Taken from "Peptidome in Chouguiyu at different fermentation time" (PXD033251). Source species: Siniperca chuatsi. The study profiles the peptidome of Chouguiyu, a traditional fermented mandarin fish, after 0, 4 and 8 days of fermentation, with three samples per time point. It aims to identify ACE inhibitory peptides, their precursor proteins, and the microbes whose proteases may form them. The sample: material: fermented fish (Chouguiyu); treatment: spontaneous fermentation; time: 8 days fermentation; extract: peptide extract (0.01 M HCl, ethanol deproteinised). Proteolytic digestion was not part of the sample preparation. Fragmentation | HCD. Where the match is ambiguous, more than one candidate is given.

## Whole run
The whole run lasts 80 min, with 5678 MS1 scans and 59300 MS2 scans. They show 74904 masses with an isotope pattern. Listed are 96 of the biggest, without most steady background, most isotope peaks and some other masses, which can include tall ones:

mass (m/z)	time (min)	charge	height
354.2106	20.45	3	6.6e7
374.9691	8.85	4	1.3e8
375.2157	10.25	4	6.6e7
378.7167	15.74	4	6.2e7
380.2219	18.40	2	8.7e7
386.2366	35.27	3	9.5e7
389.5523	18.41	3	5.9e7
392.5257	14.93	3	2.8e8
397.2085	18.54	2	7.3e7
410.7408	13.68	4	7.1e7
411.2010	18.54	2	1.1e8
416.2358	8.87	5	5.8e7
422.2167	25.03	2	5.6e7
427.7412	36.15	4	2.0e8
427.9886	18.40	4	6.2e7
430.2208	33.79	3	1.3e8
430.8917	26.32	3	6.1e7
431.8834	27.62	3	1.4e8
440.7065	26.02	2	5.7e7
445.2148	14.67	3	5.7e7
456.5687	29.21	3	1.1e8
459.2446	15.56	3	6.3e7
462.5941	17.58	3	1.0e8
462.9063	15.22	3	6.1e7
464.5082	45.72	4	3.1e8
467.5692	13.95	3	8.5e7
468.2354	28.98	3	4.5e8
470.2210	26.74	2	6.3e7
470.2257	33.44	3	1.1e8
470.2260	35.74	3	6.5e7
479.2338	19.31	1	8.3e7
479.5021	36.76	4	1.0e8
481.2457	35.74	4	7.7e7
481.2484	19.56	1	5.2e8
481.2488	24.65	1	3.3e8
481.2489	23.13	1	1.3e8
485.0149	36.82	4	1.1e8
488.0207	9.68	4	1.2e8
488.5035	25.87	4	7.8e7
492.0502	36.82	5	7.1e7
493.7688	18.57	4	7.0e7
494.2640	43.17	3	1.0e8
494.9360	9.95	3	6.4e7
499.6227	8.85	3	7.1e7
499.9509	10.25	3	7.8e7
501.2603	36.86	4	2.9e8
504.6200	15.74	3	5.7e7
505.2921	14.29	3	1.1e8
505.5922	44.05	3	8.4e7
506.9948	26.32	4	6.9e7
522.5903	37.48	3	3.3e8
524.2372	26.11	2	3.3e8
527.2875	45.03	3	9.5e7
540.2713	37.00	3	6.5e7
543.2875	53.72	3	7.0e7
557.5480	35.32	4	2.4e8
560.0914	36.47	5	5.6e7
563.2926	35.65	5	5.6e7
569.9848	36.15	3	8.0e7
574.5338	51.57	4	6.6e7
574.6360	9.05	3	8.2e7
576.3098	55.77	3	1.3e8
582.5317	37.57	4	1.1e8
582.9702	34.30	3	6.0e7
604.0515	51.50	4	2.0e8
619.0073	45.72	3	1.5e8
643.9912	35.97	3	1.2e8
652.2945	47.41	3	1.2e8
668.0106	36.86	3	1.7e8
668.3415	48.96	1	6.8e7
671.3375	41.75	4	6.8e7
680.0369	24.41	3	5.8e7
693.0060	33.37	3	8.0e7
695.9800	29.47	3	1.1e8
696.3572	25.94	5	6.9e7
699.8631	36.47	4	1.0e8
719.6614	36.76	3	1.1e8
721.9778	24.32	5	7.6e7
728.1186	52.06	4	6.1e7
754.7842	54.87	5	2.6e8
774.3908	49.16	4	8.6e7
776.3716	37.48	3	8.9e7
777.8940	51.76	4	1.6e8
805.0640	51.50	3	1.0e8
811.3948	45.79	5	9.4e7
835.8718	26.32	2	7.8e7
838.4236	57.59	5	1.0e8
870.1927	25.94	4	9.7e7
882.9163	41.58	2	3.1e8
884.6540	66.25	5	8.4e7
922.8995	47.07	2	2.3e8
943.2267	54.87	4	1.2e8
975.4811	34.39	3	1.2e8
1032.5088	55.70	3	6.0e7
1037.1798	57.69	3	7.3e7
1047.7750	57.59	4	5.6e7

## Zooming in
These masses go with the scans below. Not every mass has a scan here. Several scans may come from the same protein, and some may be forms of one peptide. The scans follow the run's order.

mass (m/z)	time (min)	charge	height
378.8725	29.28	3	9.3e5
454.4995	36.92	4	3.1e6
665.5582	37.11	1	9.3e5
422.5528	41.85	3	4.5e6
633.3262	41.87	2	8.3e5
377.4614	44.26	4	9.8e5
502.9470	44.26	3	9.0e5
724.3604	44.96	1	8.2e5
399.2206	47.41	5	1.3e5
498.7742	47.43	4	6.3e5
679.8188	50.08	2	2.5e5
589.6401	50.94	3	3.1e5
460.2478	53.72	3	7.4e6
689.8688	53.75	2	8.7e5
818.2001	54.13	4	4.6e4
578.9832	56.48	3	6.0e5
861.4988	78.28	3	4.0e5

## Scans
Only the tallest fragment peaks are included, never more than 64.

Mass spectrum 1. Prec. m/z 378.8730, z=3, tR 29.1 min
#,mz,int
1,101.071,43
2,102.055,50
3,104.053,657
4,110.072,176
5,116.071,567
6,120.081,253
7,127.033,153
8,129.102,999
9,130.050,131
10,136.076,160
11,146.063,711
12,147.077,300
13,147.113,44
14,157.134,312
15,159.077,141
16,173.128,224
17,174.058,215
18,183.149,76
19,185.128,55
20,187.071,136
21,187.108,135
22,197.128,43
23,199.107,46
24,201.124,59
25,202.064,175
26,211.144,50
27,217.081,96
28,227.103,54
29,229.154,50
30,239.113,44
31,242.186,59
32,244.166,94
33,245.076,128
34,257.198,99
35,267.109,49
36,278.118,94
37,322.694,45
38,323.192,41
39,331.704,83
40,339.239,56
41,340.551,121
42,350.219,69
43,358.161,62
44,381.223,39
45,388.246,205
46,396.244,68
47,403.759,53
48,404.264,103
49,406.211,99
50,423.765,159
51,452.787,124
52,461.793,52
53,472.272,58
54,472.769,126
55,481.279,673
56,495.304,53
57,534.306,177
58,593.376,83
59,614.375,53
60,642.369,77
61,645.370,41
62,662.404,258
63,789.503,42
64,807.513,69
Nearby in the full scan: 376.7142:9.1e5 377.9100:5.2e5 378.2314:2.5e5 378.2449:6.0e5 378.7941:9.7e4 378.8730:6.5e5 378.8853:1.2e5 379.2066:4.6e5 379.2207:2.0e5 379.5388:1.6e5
Likeliest peptide: (+42.01)-MDAIKKKMQ
Confidence: firm, 99%
From: Tropomyosin alpha-1 chain (G1FCF2, Siniperca chuatsi)
Labelled peaks: 101.07 = imm(Q) | 104.05 = imm(M) | 130.05 = y1-NH3 | 146.06 = a1 | 147.08 = y1 | 157.13 = AI-CO internal | 159.08 = DA-CO internal | 174.06 = b1 | 185.13 = AI internal | 187.07 = DA internal | 242.19 = IK internal | 257.20 = KK internal | 278.12 = y2 | 323.19 = y5-NH3^2 | 331.70 = y5^2 | 388.25 = y6^2 | 406.21 = y3 | 423.77 = y7^2 | 472.27 = y8-H2O^2 | 472.77 = y8-NH3^2 | 481.28 = y8^2 | 534.31 = y4 | 645.37 = y5-NH3 | 662.40 = y5

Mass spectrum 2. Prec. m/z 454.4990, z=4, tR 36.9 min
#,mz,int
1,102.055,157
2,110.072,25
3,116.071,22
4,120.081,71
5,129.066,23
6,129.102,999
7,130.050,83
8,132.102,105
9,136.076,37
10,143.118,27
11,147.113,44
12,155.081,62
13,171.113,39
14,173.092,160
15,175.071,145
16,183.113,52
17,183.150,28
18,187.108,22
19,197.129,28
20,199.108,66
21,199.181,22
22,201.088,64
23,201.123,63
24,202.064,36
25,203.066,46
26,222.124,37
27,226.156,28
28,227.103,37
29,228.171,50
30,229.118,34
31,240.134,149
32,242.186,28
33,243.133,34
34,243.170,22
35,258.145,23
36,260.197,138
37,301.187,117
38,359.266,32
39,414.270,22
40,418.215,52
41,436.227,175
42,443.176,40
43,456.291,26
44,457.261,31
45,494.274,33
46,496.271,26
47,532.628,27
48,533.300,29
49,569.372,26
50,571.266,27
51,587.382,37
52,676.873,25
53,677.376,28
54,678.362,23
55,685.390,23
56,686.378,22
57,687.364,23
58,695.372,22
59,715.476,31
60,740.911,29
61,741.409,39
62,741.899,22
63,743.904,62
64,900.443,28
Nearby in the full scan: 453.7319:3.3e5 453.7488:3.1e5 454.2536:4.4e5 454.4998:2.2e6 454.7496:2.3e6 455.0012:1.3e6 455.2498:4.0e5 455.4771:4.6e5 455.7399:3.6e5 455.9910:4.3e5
Likeliest peptide: no confident match

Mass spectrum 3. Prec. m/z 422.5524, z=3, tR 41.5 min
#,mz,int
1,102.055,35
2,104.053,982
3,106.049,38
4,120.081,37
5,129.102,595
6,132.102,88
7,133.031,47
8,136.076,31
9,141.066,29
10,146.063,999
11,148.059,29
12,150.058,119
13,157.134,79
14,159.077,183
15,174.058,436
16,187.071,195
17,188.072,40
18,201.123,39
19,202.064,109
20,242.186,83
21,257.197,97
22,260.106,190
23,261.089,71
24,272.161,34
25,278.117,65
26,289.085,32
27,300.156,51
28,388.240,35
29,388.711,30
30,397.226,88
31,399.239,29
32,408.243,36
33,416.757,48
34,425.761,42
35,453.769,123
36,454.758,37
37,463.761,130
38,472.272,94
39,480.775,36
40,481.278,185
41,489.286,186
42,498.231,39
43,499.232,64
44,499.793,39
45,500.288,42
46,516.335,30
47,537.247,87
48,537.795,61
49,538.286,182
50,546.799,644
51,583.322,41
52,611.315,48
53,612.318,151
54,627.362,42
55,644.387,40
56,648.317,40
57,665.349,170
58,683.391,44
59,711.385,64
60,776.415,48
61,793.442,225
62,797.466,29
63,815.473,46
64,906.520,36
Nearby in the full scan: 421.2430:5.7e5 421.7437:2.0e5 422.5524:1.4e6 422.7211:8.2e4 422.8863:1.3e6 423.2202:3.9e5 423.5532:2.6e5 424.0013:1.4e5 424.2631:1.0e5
Compared with scan 1, the neutral mass is about 131.04 Da heavier. Recurring here: that scan's b1. Shifted by that mass, divided by the ion's charge: that scan's y1 to 278.12 (y2 here), y3 to 537.25 (y4 here), y4 to 665.35 (y5 here), y5 to 793.44 (y6 here), y5^2 to 397.23 (y6^2 here).
Likeliest peptide: (+42.01)-MDAIKKKMQM
Confidence: firm, 99%
From: Tropomyosin alpha-1 chain (G1FCF2, Siniperca chuatsi)
Labelled peaks: 104.05 = imm(M) | 146.06 = a1 | 150.06 = y1 | 159.08 = DA-CO internal | 174.06 = b1 | 187.07 = DA internal | 188.07 = DA internal 13C | 242.19 = IK internal | 257.20 = KK internal | 260.11 = y2-H2O | 261.09 = a2 | 278.12 = y2 | 289.09 = b2 | 300.16 = DAI internal | 388.24 = KKM internal | 388.71 = y6-NH3^2 | 397.23 = y6^2 | 453.77 = y7^2 | 480.78 = y8-NH3^2 | 489.29 = y8^2 | 516.34 = KKKM internal | 537.25 = y4 | 537.80 = y9-H2O^2 | 538.29 = y9-NH3^2 | 546.80 = y9^2 | 648.32 = y5-NH3 | 665.35 = y5 | 711.39 = b6-H2O | 776.42 = y6-NH3 | 793.44 = y6 | 906.52 = y7

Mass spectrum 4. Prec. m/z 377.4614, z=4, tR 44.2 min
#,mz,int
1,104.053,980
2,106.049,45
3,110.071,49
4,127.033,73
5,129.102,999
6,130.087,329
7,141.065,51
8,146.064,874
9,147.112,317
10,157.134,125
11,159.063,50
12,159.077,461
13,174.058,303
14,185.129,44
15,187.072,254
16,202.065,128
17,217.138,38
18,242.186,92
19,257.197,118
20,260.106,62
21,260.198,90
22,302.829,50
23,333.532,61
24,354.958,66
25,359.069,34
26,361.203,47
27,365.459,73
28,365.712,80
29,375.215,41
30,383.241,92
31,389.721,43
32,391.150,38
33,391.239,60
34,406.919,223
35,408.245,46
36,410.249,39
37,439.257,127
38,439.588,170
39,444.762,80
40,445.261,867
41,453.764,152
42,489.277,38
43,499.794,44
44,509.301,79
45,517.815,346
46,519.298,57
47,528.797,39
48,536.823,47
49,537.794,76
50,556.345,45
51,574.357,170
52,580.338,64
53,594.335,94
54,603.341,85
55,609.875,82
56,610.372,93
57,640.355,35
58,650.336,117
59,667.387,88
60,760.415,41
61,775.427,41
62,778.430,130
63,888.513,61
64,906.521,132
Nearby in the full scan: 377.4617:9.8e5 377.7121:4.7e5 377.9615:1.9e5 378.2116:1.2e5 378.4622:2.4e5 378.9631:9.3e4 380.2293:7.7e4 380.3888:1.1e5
Relative to scan 3, this peptide measures about 241.18 Da heavier. Shared peaks include scan 3's b1. Moved by the same mass, divided by the ion's charge: that scan's y1 to 391.24 (y3 here), y2 to 519.30 (y4 here), y4 to 778.43 (y6 here), y5 to 906.52 (y7 here), y6^2 to 517.82 (y8^2 here).
Likeliest peptide: (+42.01)-MDAIKKKMQMLK
Confidence: firm, 99%
From: Tropomyosin alpha-1 chain (G1FCF2, Siniperca chuatsi)
Labelled peaks: 104.05 = imm(M) | 129.10 = y1-H2O | 130.09 = y1-NH3 | 146.06 = a1 | 147.11 = y1 | 157.13 = AI-CO internal | 159.08 = DA-CO internal | 174.06 = b1 | 185.13 = AI internal | 187.07 = DA internal | 242.19 = y2-H2O | 257.20 = KK internal | 260.11 = MQ internal | 260.20 = y2 | 383.24 = y9^3 | 389.72 = y6^2 | 391.15 = MQM internal | 391.24 = y3 | 406.92 = y10^3 | 445.26 = y11^3 | 453.76 = y7^2 | 509.30 = y8-NH3^2 | 517.82 = y8^2 | 519.30 = y4 | 574.36 = y9^2 | 609.88 = y10^2 | 610.37 = y10^2 13C | 650.34 = y5 | 667.39 = y11^2 | 778.43 = y6 | 906.52 = y7

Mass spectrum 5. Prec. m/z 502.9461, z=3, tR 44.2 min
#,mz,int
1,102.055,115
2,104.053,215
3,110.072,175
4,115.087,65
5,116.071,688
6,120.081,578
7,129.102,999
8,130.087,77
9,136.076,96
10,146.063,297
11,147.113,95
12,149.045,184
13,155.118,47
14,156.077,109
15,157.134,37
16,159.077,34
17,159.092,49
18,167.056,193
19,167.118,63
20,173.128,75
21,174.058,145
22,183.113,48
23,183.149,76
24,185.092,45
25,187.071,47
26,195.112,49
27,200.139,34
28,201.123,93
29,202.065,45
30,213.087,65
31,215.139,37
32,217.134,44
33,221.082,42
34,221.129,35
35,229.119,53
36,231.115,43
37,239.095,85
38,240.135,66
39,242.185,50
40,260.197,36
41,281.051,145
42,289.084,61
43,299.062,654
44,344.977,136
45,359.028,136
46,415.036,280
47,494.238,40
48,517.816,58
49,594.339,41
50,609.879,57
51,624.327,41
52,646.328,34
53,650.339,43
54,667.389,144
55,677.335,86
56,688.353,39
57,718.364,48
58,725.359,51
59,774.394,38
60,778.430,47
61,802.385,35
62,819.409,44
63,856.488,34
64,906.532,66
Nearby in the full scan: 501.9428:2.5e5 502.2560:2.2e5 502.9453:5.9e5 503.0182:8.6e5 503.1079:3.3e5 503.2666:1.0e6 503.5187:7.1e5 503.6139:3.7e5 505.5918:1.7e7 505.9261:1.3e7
The same neutral mass as scan 4, at another charge and at about the same time. Shared peaks include that scan's y1, y2, y5, y6, y7, y8^2, y10^2 and y11^2.
Likeliest peptide: (+42.01)-MDAIKKKMQMLK
Confidence: firm, 99%
From: Tropomyosin alpha-1 chain (G1FCF2, Siniperca chuatsi)
Labelled peaks: 104.05 = imm(M) | 129.10 = y1-H2O | 130.09 = y1-NH3 | 146.06 = a1 | 147.11 = y1 | 174.06 = b1 | 242.19 = y2-H2O | 260.20 = y2 | 289.08 = b2 | 517.82 = y8^2 | 609.88 = y10^2 | 624.33 = b10^2 | 650.34 = y5 | 667.39 = y11^2 | 778.43 = y6 | 906.53 = y7

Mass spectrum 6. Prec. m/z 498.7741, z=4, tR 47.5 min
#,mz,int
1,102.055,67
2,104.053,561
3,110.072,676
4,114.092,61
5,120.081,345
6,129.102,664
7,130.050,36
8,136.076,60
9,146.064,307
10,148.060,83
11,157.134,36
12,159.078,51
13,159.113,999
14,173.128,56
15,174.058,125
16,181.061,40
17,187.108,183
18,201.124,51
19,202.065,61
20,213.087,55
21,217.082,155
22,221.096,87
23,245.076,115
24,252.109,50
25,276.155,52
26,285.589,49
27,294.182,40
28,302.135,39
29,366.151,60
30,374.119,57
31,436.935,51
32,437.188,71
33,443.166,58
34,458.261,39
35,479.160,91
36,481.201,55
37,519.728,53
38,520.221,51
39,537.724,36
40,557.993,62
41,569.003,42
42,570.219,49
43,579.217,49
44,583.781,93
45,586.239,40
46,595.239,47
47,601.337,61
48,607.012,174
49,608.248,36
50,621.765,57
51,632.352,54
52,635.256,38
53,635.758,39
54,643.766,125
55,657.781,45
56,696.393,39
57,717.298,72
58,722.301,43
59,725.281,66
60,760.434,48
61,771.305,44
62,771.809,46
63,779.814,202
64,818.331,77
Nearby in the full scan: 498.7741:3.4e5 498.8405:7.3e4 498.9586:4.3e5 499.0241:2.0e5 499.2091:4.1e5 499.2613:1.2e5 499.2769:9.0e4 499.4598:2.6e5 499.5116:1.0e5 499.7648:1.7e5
Compared with scan 4, this peptide measures about 485.25 Da heavier. Shared peaks include scan 4's b1. Moved by the same mass, divided by the ion's charge: that scan's y1 to 632.35 (y5 here), y7^2 to 696.39 (y11^2 here), y8^2 to 760.43 (y12^2 here), y11^3 to 607.01 (y15^3 here).
Likeliest peptide: (+42.01)-MDAIKKKMQMLKLDKE
Confidence: good, 90%
From: Tropomyosin alpha-1 chain (G1FCF2, Siniperca chuatsi)
Labelled peaks: 102.06 = imm(E) | 104.05 = imm(M) | 130.05 = y1-H2O | 146.06 = a1 | 148.06 = y1 | 174.06 = b1 | 276.16 = y2 | 607.01 = y15^3 | 632.35 = y5 | 696.39 = y11^2 | 760.43 = y12^2

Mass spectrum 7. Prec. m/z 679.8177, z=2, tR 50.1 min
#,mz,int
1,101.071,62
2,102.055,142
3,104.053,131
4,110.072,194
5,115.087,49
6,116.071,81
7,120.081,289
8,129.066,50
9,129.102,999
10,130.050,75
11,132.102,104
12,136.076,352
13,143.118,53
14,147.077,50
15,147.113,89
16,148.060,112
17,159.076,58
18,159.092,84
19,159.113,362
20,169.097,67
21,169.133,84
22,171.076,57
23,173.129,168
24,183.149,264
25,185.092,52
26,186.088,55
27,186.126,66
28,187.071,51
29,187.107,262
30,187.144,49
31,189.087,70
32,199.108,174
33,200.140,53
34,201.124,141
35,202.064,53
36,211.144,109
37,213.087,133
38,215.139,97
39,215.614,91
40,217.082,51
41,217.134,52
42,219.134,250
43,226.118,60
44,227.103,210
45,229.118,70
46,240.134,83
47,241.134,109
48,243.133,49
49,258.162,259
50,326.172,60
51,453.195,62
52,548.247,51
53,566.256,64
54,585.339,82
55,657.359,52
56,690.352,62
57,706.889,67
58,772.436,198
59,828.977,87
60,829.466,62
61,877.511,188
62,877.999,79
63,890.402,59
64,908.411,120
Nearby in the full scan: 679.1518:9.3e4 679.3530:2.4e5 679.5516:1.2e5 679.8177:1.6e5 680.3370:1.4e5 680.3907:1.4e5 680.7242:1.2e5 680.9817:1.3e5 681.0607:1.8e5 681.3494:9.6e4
Likeliest peptide: ELDHALNDMTSI
Confidence: good, 85%
From: Tropomyosin alpha-1 chain (G1FCF2, Siniperca chuatsi)
Labelled peaks: 102.06 = a1 | 104.05 = imm(M) | 110.07 = imm(H) | 132.10 = y1 | 201.12 = y2-H2O | 215.14 = a2 | 219.13 = y2 | 243.13 = b2 | 548.25 = b5-H2O | 566.26 = b5 | 890.40 = b8-H2O | 908.41 = b8

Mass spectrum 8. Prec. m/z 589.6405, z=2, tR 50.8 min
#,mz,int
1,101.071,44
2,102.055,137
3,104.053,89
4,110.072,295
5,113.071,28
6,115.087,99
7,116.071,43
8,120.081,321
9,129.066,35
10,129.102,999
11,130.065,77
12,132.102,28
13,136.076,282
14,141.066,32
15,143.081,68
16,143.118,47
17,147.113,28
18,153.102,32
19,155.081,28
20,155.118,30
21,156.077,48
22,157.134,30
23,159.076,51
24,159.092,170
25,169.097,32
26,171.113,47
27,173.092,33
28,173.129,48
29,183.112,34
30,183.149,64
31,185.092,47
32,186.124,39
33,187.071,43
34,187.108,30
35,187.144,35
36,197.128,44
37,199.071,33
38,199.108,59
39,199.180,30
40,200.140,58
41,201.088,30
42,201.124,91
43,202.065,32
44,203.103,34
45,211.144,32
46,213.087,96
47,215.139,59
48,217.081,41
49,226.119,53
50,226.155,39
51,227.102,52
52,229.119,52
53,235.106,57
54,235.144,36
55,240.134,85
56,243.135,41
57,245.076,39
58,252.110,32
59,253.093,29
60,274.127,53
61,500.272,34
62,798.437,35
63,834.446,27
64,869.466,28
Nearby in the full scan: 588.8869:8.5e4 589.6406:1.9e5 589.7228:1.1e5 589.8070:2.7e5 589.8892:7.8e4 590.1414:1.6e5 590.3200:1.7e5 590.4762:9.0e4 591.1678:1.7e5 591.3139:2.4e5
Likeliest peptide: unidentified

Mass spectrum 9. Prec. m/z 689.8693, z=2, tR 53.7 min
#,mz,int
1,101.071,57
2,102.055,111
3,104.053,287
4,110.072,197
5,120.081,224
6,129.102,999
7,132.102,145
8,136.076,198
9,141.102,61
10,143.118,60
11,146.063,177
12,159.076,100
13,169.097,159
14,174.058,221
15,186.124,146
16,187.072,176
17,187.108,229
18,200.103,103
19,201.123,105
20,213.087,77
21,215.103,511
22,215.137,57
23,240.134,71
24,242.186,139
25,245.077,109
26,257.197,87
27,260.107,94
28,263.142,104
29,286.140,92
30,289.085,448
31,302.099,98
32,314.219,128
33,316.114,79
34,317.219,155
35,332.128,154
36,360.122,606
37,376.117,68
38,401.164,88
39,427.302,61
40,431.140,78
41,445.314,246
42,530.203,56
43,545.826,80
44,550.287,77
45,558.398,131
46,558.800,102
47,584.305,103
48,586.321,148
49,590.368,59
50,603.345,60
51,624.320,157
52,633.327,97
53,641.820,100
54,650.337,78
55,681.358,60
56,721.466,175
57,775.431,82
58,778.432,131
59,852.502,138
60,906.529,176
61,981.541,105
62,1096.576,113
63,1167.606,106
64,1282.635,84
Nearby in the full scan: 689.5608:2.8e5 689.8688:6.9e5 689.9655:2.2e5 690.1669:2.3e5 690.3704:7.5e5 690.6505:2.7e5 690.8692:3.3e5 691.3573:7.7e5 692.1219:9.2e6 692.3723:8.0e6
Against scan 3, this peptide measures about 113.09 Da heavier. The peaks in common include scan 3's b1 and b2. Moved by the same mass, divided by the ion's charge: scan 3's y1 to 263.14 (y2 here), y4 to 650.34 (y5 here), y5 to 778.43 (y6 here), y6 to 906.53 (y7 here), y8^2 to 545.83 (y9^2 here).
Likeliest peptide: (+42.01)-MDAIKKKMQML
Confidence: firm, 99%
From: Tropomyosin alpha-1 chain (G1FCF2, Siniperca chuatsi)
Labelled peaks: 101.07 = imm(Q) | 104.05 = imm(M) | 132.10 = y1 | 146.06 = a1 | 174.06 = b1 | 263.14 = y2 | 289.09 = b2 | 332.13 = a3 | 360.12 = b3 | 545.83 = y9^2 | 550.29 = b9-NH3^2 | 558.80 = b9^2 | 603.35 = y10^2 | 624.32 = b10^2 | 650.34 = y5 | 681.36 = p-NH3^2 | 778.43 = y6 | 906.53 = y7

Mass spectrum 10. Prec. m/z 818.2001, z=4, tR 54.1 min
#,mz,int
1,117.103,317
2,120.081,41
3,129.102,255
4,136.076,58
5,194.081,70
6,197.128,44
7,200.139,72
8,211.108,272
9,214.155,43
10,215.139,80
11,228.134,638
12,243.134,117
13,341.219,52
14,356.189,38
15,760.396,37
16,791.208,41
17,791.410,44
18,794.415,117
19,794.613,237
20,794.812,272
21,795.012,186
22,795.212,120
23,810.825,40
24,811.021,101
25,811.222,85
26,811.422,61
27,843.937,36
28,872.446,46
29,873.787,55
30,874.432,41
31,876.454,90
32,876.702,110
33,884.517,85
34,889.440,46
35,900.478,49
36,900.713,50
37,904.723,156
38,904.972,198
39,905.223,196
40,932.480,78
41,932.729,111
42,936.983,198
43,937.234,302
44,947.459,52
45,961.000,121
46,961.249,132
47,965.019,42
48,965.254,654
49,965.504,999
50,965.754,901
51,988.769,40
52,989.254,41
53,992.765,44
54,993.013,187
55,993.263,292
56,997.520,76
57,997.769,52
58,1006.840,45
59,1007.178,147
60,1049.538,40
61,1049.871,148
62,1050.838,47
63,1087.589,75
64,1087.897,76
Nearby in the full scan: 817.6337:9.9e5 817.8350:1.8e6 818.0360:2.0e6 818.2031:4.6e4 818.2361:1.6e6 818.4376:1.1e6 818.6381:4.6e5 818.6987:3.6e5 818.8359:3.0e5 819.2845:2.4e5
Likeliest peptide: unassigned

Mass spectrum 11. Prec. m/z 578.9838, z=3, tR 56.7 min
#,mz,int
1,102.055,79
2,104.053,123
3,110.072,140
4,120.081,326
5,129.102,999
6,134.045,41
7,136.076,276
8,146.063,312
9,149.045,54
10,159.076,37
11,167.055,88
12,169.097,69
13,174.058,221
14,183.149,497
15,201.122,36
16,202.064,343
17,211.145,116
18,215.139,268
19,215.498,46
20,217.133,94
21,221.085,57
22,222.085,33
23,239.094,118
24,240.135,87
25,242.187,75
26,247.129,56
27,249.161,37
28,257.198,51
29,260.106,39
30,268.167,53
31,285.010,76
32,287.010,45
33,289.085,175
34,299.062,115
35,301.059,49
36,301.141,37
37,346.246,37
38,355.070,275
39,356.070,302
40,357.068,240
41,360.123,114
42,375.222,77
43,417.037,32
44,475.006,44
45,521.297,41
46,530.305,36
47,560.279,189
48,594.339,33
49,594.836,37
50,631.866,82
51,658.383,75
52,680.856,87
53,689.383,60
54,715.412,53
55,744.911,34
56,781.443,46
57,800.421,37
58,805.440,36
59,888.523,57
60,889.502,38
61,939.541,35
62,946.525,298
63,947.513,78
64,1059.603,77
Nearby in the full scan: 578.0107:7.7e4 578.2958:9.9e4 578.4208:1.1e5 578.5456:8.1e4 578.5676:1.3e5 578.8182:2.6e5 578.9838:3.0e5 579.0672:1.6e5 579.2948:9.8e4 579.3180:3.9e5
Against scan 4, the neutral mass is about 228.11 Da heavier. Recurring here: that scan's b1. Moved by the same mass, divided by the ion's charge: scan 4's y1 to 375.22 (y3 here), y8^2 to 631.87 (y10^2 here), y11^2 to 781.44 (y13^2 here), y11^3 to 521.30 (y13^3 here).
Likeliest peptide: (+42.01)-MDAIKKKMQMLKLD
Confidence: firm, 99%
From: Tropomyosin alpha-1 chain (G1FCF2, Siniperca chuatsi)
Labelled peaks: 104.05 = imm(M) | 134.05 = y1 | 146.06 = a1 | 174.06 = b1 | 247.13 = y2 | 289.09 = b2 | 360.12 = b3 | 375.22 = y3 | 521.30 = y13^3 | 631.87 = y10^2 | 680.86 = b11^2 | 715.41 = y12-NH3^2 | 744.91 = b12^2 | 781.44 = y13^2

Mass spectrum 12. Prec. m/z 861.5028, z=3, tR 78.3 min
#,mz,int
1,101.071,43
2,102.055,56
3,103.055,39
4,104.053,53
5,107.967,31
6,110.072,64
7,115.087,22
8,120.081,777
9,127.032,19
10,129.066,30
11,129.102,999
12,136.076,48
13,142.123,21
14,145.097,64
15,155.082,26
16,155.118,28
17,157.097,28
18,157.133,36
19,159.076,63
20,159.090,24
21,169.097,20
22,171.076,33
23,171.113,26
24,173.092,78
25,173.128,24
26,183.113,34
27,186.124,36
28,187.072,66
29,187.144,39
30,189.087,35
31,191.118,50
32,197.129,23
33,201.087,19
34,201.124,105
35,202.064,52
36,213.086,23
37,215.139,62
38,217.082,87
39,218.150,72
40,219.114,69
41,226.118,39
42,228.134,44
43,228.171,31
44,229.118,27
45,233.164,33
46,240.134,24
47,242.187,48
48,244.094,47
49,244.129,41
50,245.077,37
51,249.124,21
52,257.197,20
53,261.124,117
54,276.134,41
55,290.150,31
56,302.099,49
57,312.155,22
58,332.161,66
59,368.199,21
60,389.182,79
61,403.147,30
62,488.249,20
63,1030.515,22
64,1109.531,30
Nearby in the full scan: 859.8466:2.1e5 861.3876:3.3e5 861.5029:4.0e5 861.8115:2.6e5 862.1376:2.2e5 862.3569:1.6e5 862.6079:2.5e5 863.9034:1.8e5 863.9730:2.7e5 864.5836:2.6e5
Likeliest peptide: unknown

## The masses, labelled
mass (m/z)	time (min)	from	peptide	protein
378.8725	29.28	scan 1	(+42.01)-MDAIKKKMQ	Tropomyosin alpha-1 chain (G1FCF2)
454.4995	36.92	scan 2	unlabelled	-
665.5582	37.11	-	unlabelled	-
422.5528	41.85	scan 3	(+42.01)-MDAIKKKMQM	Tropomyosin alpha-1 chain (G1FCF2)
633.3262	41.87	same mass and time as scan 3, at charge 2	(+42.01)-MDAIKKKMQM	Tropomyosin alpha-1 chain (G1FCF2)
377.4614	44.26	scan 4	(+42.01)-MDAIKKKMQMLK	Tropomyosin alpha-1 chain (G1FCF2)
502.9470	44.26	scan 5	(+42.01)-MDAIKKKMQMLK	Tropomyosin alpha-1 chain (G1FCF2)
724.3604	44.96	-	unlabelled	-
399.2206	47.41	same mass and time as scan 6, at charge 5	(+42.01)-MDAIKKKMQMLKLDKE	Tropomyosin alpha-1 chain (G1FCF2)
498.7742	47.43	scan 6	(+42.01)-MDAIKKKMQMLKLDKE	Tropomyosin alpha-1 chain (G1FCF2)
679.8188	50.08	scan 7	ELDHALNDMTSI	Tropomyosin alpha-1 chain (G1FCF2)
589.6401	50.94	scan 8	unlabelled	-
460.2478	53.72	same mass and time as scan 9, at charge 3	(+42.01)-MDAIKKKMQML	Tropomyosin alpha-1 chain (G1FCF2)
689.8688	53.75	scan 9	(+42.01)-MDAIKKKMQML	Tropomyosin alpha-1 chain (G1FCF2)
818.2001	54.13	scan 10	unlabelled	-
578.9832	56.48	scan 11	(+42.01)-MDAIKKKMQMLKLD	Tropomyosin alpha-1 chain (G1FCF2)
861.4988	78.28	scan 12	unlabelled	-

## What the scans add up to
- Scans 1, 3, 4, 5, 6, 7, 9 and 11: 7 peptides of Tropomyosin alpha-1 chain (G1FCF2, Siniperca chuatsi). These scans cover residues 1-16 and 273-284 of its 284 residues.